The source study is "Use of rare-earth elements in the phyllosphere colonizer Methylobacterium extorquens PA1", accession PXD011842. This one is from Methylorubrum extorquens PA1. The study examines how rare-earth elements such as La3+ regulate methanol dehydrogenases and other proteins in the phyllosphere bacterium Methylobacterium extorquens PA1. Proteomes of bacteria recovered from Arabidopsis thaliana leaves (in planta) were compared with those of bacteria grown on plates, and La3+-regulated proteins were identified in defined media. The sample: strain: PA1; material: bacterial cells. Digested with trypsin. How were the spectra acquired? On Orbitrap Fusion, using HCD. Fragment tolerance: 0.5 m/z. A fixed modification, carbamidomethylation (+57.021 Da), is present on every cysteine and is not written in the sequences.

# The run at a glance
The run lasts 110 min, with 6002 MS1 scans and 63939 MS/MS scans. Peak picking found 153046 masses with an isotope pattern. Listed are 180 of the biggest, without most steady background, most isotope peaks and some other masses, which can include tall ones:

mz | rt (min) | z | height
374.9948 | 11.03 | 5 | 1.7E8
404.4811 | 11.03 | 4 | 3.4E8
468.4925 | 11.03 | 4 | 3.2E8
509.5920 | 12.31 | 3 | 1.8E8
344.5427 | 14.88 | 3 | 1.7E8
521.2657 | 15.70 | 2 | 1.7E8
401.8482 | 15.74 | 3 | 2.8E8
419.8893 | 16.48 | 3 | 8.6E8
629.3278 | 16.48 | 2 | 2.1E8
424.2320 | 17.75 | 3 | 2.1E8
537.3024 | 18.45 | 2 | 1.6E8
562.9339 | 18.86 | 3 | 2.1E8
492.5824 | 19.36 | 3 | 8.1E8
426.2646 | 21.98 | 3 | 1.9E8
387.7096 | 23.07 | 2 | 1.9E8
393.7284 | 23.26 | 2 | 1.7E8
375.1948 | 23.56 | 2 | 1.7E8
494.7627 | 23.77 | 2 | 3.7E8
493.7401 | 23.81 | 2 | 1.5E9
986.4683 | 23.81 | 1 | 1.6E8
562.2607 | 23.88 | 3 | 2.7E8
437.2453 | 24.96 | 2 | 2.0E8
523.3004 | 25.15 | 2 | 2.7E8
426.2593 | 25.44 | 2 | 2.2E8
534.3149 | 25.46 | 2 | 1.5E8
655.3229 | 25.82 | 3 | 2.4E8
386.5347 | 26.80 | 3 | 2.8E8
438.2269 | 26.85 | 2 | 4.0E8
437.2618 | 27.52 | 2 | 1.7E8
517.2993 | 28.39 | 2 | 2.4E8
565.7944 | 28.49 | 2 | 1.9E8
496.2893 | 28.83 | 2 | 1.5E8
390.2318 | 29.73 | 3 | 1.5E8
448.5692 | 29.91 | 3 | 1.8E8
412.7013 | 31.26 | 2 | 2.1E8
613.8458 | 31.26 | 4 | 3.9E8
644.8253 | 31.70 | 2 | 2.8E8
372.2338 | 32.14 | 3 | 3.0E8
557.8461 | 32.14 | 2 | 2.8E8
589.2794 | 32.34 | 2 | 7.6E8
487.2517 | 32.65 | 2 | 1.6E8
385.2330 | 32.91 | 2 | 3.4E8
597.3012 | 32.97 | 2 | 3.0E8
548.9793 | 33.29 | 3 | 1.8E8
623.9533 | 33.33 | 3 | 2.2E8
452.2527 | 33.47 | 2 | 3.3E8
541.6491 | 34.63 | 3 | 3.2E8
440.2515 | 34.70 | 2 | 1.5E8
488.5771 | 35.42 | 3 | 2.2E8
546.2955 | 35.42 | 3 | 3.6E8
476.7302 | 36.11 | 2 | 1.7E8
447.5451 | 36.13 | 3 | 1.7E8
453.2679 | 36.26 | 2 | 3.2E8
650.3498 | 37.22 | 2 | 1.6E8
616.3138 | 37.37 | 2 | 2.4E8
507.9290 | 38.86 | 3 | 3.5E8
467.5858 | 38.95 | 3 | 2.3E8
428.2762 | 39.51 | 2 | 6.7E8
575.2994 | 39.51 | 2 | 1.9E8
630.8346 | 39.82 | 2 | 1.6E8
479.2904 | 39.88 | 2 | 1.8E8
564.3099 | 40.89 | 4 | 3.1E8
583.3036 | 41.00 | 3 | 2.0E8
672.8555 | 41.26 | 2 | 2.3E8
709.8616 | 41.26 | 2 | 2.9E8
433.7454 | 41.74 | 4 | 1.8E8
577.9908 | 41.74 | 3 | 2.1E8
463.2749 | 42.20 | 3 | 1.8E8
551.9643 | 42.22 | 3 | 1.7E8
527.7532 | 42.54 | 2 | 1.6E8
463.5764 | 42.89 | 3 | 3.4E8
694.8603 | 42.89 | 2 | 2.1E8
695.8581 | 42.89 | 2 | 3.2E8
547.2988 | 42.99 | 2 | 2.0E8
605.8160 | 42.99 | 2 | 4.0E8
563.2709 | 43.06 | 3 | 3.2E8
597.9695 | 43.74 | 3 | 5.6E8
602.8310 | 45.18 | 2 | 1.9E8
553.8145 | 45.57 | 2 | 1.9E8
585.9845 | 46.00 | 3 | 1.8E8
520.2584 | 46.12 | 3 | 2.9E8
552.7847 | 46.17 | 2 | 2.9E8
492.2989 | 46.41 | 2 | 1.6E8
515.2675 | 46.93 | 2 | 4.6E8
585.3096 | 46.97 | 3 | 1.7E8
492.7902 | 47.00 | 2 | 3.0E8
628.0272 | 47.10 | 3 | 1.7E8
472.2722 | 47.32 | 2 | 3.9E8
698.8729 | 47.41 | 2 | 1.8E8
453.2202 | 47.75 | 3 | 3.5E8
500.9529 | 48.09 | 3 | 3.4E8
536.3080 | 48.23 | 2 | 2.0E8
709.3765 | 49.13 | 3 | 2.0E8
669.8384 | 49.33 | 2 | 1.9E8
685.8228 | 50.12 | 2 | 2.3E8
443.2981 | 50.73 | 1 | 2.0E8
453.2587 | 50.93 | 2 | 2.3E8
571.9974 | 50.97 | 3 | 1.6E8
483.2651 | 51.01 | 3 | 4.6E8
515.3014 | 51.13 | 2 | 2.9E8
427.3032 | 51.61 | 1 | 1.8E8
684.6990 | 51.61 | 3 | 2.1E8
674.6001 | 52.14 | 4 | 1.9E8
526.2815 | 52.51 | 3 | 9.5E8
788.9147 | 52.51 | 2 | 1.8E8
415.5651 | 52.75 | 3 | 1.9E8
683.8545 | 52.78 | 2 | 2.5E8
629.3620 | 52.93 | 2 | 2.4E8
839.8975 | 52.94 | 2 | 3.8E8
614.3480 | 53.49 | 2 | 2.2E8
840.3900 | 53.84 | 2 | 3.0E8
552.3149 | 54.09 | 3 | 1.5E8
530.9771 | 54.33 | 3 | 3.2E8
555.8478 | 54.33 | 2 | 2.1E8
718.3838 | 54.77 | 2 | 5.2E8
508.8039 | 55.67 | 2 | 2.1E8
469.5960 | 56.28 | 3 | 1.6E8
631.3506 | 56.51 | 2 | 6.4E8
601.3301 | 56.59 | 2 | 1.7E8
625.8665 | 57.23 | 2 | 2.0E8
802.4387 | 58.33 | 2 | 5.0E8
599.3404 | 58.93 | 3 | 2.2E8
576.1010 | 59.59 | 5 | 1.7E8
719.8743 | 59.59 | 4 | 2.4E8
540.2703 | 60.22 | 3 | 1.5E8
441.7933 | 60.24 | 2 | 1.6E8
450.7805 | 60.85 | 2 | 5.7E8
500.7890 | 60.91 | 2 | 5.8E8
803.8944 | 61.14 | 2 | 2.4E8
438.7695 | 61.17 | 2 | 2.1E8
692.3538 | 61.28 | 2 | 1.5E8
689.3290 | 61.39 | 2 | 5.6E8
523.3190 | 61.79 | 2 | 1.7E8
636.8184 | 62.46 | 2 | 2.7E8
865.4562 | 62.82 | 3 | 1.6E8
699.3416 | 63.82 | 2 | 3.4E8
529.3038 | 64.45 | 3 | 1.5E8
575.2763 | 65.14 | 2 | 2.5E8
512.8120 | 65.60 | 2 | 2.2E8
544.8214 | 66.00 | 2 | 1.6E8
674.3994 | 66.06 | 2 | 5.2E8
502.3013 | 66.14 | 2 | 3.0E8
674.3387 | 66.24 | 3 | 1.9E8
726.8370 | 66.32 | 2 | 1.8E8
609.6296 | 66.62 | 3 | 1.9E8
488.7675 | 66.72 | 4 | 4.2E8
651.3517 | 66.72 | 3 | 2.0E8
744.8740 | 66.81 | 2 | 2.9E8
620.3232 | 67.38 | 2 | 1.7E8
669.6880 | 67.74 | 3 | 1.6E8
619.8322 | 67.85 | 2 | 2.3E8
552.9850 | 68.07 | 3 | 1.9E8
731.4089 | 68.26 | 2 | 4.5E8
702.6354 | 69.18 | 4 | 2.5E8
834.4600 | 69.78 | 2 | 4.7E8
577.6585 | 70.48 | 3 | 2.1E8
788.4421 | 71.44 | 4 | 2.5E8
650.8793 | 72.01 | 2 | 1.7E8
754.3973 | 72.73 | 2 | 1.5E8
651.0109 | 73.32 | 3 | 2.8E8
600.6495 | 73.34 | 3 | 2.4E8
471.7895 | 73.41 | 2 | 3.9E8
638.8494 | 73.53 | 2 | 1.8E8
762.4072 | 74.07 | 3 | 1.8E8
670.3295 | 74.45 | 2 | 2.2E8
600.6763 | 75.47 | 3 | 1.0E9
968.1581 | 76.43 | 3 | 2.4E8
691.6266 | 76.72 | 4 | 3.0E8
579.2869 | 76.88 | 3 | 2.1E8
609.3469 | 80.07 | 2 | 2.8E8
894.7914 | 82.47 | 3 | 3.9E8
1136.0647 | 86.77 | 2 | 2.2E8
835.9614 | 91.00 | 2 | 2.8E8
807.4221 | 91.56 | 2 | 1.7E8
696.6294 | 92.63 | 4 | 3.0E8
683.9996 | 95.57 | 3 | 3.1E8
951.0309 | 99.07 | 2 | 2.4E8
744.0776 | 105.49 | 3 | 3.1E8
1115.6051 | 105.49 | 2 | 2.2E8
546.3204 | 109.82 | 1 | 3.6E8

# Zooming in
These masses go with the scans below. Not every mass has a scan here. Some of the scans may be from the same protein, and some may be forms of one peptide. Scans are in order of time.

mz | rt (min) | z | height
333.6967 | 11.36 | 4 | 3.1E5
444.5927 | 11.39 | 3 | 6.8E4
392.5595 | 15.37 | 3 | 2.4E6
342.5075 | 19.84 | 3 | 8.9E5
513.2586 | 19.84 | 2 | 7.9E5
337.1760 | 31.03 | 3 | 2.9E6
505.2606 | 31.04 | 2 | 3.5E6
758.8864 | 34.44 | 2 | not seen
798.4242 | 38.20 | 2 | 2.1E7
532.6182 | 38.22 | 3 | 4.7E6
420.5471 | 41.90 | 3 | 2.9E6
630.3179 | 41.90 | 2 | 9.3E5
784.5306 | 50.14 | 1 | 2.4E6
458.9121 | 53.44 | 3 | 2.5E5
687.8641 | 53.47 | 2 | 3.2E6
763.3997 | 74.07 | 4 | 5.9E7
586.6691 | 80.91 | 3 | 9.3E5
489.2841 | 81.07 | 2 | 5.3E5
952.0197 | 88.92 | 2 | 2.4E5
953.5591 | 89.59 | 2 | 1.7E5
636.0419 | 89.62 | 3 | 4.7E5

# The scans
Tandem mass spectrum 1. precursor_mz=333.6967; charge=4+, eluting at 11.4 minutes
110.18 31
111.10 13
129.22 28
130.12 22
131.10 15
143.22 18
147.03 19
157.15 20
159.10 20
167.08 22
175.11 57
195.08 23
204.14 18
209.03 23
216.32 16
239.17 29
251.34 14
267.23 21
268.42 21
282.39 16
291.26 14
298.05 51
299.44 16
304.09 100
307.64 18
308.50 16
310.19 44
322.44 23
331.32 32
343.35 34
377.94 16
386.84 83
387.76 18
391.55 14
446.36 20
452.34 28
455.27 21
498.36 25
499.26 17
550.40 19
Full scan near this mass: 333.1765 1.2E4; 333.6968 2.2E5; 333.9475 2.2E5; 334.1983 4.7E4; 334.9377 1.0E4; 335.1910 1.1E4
Plausible peptides: {"THALHSAVAIRR": "99%"}
Protein: Nucleoside triphosphate pyrophosphatase (maf, A0AAX3WJJ6, Methylorubrum extorquens)
What each peak is:
mz,ion
110.18,imm H
175.11,y1
239.17,b2
304.09,y8³⁺
310.19,b3
331.32,y2
343.35,y6²⁺
386.84,y7²⁺ or b11³⁺
455.27,y8²⁺
498.36,y4-NH3

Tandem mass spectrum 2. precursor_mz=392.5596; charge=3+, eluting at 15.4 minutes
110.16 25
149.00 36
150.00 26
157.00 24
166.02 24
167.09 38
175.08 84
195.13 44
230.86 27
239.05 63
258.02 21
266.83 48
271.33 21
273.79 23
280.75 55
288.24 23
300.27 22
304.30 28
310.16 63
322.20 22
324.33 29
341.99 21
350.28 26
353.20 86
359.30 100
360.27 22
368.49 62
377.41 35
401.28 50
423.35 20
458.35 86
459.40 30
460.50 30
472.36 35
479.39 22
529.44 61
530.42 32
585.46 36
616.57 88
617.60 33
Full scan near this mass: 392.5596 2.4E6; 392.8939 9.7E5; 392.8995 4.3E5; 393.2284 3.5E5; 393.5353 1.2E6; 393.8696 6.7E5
Against scan 1, the neutral mass is about 156.10 Da lighter. The peaks in common include scan 1's b2, b3 and y1. Shifted by that mass, divided by the ion's charge: that scan's y8²⁺ to 377.41 (y7²⁺ here).
Plausible peptides: {"THALHSAVAIR": "99%"}
Protein: Nucleoside triphosphate pyrophosphatase (maf, A0AAX3WJJ6, Methylorubrum extorquens)
What each peak is:
mz,ion
110.16,imm H
175.08,y1
239.05,b2
280.75,b5²⁺
288.24,y2
310.16,b3
324.33,b6²⁺
359.30,y3
360.27,y3 M+1
377.41,y7²⁺
423.35,b4
458.35,y4
459.40,y4 M+1
529.44,y5
616.57,y6
617.60,y6 M+1

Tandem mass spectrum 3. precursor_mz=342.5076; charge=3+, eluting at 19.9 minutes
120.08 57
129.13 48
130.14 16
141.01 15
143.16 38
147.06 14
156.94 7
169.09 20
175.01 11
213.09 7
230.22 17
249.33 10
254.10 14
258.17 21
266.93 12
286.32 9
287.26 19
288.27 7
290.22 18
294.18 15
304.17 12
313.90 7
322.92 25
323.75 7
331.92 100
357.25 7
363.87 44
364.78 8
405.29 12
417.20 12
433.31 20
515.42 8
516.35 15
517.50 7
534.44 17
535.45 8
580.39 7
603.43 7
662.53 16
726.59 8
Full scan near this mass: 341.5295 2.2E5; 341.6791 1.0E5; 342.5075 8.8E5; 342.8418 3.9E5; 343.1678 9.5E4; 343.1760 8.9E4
Plausible peptides: {"EGIFREM[+15.9949]K": "99%"}
Protein: Small ribosomal subunit protein bS21 (rpsU, B7KZU0, Methylorubrum extorquens)
What each peak is:
mz,ion
120.08,imm F
129.13,y1-H2O
147.06,y1
169.09,b2-H2O
290.22,y4²⁺
294.18,y2
363.87,y5²⁺
603.43,b5
726.59,y5

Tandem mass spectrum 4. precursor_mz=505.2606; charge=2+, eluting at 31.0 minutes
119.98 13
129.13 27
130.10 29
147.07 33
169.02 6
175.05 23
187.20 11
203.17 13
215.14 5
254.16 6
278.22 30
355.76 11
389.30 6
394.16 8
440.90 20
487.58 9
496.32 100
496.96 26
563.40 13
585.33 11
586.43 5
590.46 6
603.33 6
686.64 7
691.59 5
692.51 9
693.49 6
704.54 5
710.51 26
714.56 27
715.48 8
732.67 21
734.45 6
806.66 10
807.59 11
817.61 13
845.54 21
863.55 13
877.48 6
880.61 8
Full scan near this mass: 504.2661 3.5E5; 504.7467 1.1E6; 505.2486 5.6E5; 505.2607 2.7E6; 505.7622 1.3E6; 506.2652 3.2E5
Relative to scan 3, this peptide measures about 15.99 Da lighter. The peaks in common include that scan's b5 and y1. Moved by the same mass, divided by the ion's charge: scan 3's y2 to 278.22, y5 to 710.51, y5²⁺ to 355.76.
Plausible peptides: {"EGIFREMK": "99%"}
Protein: Small ribosomal subunit protein bS21 (rpsU, B7KZU0, Methylorubrum extorquens)
What each peak is:
mz,ion
129.13,y1-H2O
130.10,y1-NH3
147.07,y1
187.20,b2
278.22,y2
355.76,y5²⁺
389.30,y3-H2O
440.90,y7²⁺
496.32,prec-H2O²⁺
563.40,y4
585.33,b5-H2O
603.33,b5
692.51,y5-H2O
704.54,a6
710.51,y5
714.56,b6-H2O
845.54,b7-H2O
863.55,b7
880.61,y7

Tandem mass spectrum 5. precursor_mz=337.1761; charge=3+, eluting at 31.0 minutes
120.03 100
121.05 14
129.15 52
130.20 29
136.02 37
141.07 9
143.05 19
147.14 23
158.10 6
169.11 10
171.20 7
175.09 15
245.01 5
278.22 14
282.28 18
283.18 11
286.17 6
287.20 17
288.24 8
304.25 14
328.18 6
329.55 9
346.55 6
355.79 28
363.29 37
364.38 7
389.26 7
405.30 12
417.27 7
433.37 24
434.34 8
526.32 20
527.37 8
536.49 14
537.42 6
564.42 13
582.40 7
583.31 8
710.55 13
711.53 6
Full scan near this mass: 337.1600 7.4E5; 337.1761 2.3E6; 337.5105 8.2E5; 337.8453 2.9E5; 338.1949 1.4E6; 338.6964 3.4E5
Same neutral mass as scan 4, at another charge and at about the same time. Recurring here: that scan's y1, y2, y5 and y5²⁺.
Plausible peptides: {"EGIFREMK": "98%"}
Protein: Small ribosomal subunit protein bS21 (rpsU, B7KZU0, Methylorubrum extorquens)
What each peak is:
mz,ion
120.03,imm F
129.15,y1-H2O
147.14,y1
169.11,b2-H2O
278.22,y2
282.28,y4²⁺ or b3-H2O
355.79,y5²⁺
389.26,y3-H2O
710.55,y5
711.53,y5 M+1

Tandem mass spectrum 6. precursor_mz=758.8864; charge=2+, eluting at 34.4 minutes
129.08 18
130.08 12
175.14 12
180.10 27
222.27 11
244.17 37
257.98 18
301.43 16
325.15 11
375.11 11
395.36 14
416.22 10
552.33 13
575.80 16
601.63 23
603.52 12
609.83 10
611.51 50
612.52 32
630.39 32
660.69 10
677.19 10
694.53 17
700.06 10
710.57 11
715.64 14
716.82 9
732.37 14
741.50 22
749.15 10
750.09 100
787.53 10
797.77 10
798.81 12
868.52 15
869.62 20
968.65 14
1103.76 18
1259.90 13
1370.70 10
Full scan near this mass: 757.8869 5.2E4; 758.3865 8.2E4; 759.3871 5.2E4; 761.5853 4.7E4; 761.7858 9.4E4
Plausible peptides: {"EKGVSFHEIDVEK": "99%"}
Protein: Glutaredoxin (Mchl_3601, B7KW64, Methylorubrum extorquens)
What each peak is:
mz,ion
552.33,y9²⁺
603.52,y5
630.39,y11²⁺ or b6-H2O
694.53,y12²⁺
732.37,y6
750.09,prec-H2O²⁺
869.62,y7
1103.76,y9
1259.90,y11
1370.70,b12

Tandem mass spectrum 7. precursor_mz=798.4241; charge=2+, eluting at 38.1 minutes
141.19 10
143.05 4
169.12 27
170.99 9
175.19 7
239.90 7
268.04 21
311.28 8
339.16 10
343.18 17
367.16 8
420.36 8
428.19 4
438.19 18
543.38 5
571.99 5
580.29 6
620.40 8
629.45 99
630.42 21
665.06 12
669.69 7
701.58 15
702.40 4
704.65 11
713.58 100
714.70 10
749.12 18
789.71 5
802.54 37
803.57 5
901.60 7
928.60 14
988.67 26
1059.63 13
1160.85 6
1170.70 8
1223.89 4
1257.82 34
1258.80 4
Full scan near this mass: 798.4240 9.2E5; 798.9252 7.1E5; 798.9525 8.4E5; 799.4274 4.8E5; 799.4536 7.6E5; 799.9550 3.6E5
Plausible peptides: {"VAPAPTASVTASAEPAR": "99%"}
Protein: Sulfate adenylyltransferase subunit 1 (cysN, A9W4X1, Methylorubrum extorquens)
What each peak is:
mz,ion
143.05,a2
170.99,b2
175.19,y1
268.04,b3
311.28,a4
339.16,b4
343.18,y3
543.38,y5
571.99,y12-H2O²⁺
580.29,a7
620.40,y13-H2O²⁺
629.45,y13²⁺
665.06,y14²⁺
701.58,y7
702.40,y7 M+1
704.65,y15-H2O²⁺
713.58,y15²⁺
749.12,y16²⁺
789.71,prec-H2O²⁺
802.54,y8
803.57,y8 M+1
901.60,y9
988.67,y10
1059.63,y11
1160.85,y12
1257.82,y13
1258.80,y13 M+1

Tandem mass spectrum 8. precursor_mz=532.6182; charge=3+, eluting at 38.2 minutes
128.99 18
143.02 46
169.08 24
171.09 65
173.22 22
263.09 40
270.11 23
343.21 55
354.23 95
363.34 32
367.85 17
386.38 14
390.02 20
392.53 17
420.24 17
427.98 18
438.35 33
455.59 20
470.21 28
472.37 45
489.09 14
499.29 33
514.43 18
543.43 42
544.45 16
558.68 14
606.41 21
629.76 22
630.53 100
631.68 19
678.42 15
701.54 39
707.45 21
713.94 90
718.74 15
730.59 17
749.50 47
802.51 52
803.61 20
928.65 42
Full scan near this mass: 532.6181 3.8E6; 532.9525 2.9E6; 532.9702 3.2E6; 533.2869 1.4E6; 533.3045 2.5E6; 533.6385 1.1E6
The same neutral mass as scan 7, at another charge and at about the same time. The peaks in common include that scan's b2, y3, y5, y7, y8 and y13²⁺.
Plausible peptides: {"VAPAPTASVTASAEPAR": "99%"}
Protein: Sulfate adenylyltransferase subunit 1 (cysN, A9W4X1, Methylorubrum extorquens)
What each peak is:
mz,ion
171.09,b2
343.21,y3
472.37,y4
543.43,y5
544.45,y5 M+1
629.76,y13²⁺
630.53,y6
631.68,y6 M+1
701.54,y7
802.51,y8
803.61,y8 M+1

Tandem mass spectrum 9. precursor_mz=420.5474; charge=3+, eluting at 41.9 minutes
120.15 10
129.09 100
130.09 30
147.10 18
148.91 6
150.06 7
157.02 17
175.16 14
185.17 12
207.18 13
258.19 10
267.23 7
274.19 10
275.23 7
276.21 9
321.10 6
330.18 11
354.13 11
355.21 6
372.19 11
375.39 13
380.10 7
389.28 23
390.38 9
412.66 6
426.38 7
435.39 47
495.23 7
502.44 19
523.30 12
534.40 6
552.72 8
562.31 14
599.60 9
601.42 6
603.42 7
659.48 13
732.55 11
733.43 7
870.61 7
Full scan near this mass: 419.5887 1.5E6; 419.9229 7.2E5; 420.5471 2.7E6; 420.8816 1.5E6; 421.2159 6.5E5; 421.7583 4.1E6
Against scan 6, this peptide measures about 257.14 Da lighter. Recurring here: that scan's y5, y6 and y9²⁺.
Plausible peptides: {"GVSFHEIDVEK": "99%"}
Protein: Glutaredoxin (Mchl_3601, B7KW64, Methylorubrum extorquens)
What each peak is:
mz,ion
120.15,imm F
129.09,a2 or y1-H2O
147.10,y1
157.02,b2
258.19,y2-H2O
276.21,y2
375.39,y3
426.38,y7-H2O²⁺
435.39,y7²⁺
552.72,y9²⁺
603.42,y5
732.55,y6
733.43,y6 M+1

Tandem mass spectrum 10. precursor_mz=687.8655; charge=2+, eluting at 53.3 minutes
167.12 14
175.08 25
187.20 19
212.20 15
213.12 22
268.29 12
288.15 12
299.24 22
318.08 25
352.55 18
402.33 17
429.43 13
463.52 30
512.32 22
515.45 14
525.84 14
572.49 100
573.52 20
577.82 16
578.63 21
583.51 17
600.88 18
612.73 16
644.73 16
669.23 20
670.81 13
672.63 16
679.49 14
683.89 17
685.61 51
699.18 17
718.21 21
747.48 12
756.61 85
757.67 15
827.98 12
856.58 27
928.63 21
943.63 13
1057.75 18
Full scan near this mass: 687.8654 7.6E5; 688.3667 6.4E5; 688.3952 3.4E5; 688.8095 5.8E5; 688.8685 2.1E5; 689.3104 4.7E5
Plausible peptides: {"ETTDTAALGLVQR": "99%"}
Protein: Sulfate adenylyltransferase subunit 1 (cysN, A9W4X1, Methylorubrum extorquens)
What each peak is:
mz,ion
175.08,y1
213.12,b2-H2O
402.33,y3
515.45,y4
572.49,y5
573.52,y5 M+1
685.61,y6
756.61,y7
757.67,y7 M+1
928.63,y9

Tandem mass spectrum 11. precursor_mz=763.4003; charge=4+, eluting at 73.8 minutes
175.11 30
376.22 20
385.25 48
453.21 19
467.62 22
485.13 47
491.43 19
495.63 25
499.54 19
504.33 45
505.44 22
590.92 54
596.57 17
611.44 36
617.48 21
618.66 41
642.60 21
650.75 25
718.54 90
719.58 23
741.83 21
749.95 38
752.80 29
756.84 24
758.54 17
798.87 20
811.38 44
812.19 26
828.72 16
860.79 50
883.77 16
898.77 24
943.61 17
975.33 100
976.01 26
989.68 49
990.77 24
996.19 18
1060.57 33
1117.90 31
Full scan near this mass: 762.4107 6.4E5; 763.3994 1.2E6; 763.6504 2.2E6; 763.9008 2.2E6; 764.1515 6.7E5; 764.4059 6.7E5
Plausible peptides: {"RIDPETGQAGPADKLAVNDIGDVTLTLDR": "90%"}
Protein: Sulfate adenylyltransferase subunit 1 (cysN, A9W4X1, Methylorubrum extorquens)
What each peak is:
mz,ion
175.11,y1
385.25,b3 or b7²⁺
485.13,b9²⁺
495.63,y9²⁺
504.33,y4
611.44,b5
617.48,y5
650.75,b19³⁺
718.54,y6
719.58,y6 M+1
811.38,b16²⁺
860.79,b17²⁺
883.77,b26³⁺ or y26-H2O³⁺
975.33,b19²⁺
989.68,y9
990.77,y9 M+1
1117.90,b22²⁺

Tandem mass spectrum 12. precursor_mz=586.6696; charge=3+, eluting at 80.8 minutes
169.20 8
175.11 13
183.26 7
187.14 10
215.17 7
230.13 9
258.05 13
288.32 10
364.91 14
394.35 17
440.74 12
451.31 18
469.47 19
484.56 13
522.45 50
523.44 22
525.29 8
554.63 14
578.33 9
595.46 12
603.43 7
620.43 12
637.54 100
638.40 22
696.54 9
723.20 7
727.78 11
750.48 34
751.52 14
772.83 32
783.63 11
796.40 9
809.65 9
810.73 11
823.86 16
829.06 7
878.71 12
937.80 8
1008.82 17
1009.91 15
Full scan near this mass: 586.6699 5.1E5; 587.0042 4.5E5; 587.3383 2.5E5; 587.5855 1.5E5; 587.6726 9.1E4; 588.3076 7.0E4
Plausible peptides: {"LTLRPLDAGAIDAYLR": "99%"}
Protein: Nucleoside triphosphate pyrophosphatase (maf, A0AAX3WJJ6, Methylorubrum extorquens)
What each peak is:
mz,ion
175.11,y1
215.17,b2
288.32,y2
440.74,b8²⁺
451.31,y3
469.47,b9²⁺
484.56,b4
522.45,y4
523.44,y4 M+1
620.43,y5-NH3
637.54,y5
638.40,y5 M+1
750.48,y6
751.52,y6 M+1
772.83,y14²⁺
783.63,b15-H2O²⁺
809.65,b7
878.71,y8
937.80,b9
1008.82,b10

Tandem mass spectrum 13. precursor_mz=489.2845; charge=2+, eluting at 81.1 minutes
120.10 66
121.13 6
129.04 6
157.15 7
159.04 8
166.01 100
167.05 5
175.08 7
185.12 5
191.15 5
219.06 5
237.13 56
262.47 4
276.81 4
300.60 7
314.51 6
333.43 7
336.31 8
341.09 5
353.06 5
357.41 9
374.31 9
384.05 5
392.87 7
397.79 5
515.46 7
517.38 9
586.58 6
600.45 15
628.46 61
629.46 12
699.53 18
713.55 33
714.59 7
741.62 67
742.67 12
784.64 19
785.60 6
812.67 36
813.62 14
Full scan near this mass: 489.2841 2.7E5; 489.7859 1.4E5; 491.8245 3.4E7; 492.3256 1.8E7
Plausible peptides: {"LRGMGLLAF": "98%"}
Protein: Nucleoside triphosphate pyrophosphatase (maf, A0AAX3WJJ6, Methylorubrum extorquens)
What each peak is:
mz,ion
120.10,imm F
166.01,y1
237.13,y2
515.46,b5
600.45,a6
628.46,b6
629.46,b6 M+1
741.62,b7
742.67,b7 M+1
784.64,a8
812.67,b8
813.62,b8 M+1

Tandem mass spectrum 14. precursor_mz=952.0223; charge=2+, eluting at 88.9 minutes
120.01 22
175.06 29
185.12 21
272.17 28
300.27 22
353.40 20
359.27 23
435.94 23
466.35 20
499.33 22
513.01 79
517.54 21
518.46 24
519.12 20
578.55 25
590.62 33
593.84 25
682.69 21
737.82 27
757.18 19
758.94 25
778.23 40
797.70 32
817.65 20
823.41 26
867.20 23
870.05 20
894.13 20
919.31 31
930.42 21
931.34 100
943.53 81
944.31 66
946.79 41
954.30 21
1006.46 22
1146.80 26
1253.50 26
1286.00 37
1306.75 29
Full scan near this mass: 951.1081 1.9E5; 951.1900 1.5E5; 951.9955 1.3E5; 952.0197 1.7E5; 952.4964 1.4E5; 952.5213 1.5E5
Plausible peptides: none found

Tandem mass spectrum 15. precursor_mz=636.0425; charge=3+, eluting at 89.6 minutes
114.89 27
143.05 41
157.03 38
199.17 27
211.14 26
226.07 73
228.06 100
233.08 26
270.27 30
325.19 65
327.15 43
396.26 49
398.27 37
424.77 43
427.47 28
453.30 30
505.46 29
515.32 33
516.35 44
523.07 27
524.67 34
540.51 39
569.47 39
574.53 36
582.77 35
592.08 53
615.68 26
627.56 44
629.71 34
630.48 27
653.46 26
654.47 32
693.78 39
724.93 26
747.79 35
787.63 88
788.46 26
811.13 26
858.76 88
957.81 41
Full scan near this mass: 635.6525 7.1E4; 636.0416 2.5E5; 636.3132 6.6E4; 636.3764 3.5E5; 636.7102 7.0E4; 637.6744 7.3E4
Plausible peptides: {"VQVVNIAPQVAGTIVELR": "99%"}
Protein: Putative efflux pump component (TK0001_0447, A0A2N9AI69, Methylorubrum extorquens)
What each peak is:
mz,ion
114.89,b2²⁺
211.14,b2-NH3
270.27,y2-H2O
516.35,y4
540.51,b5
592.08,y11²⁺
627.56,y12²⁺
629.71,y5
653.46,b6
787.63,y7
788.46,y7 M+1
858.76,y8
957.81,y9

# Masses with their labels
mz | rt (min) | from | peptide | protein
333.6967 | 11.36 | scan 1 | THALHSAVAIRR | maf
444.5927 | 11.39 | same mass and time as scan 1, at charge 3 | THALHSAVAIRR | maf
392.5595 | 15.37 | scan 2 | THALHSAVAIR | maf
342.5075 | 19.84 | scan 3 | EGIFREM[+15.9949]K | rpsU
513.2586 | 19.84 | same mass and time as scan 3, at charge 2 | EGIFREM[+15.9949]K | rpsU
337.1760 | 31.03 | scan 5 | EGIFREMK | rpsU
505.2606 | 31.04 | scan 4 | EGIFREMK | rpsU
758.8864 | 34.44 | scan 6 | EKGVSFHEIDVEK | Glutaredoxin (B7KW64)
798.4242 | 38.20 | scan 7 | VAPAPTASVTASAEPAR | cysN
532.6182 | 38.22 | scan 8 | VAPAPTASVTASAEPAR | cysN
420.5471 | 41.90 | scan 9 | GVSFHEIDVEK | Glutaredoxin (B7KW64)
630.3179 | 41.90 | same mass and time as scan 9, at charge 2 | GVSFHEIDVEK | Glutaredoxin (B7KW64)
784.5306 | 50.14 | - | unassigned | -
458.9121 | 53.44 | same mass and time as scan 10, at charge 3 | ETTDTAALGLVQR | cysN
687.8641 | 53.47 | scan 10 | ETTDTAALGLVQR | cysN
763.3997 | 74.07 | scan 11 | RIDPETGQAGPADKLAVNDIGDVTLTLDR | cysN
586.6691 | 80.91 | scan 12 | LTLRPLDAGAIDAYLR | maf
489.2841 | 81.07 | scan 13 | LRGMGLLAF | maf
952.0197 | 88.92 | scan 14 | unassigned | -
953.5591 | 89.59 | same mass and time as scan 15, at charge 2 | VQVVNIAPQVAGTIVELR | Putative efflux pump component (A0A2N9AI69)
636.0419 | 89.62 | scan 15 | VQVVNIAPQVAGTIVELR | Putative efflux pump component (A0A2N9AI69)

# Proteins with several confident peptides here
- Scans 1, 2, 12 and 13: 4 peptides of Nucleoside triphosphate pyrophosphatase (maf, A0AAX3WJJ6, Methylorubrum extorquens). These scans cover residues 112-123, 136-151 and 196-204 of its 204 residues.
- Scans 6 and 9: 2 peptides of Glutaredoxin (Mchl_3601, B7KW64, Methylorubrum extorquens). These scans cover residues 24-36 of its 85 residues.
- Scans 7, 8, 10 and 11: 3 peptides of Sulfate adenylyltransferase subunit 1 (cysN, A9W4X1, Methylorubrum extorquens). These scans cover residues 370-398, 420-432 and 439-455 of its 469 residues.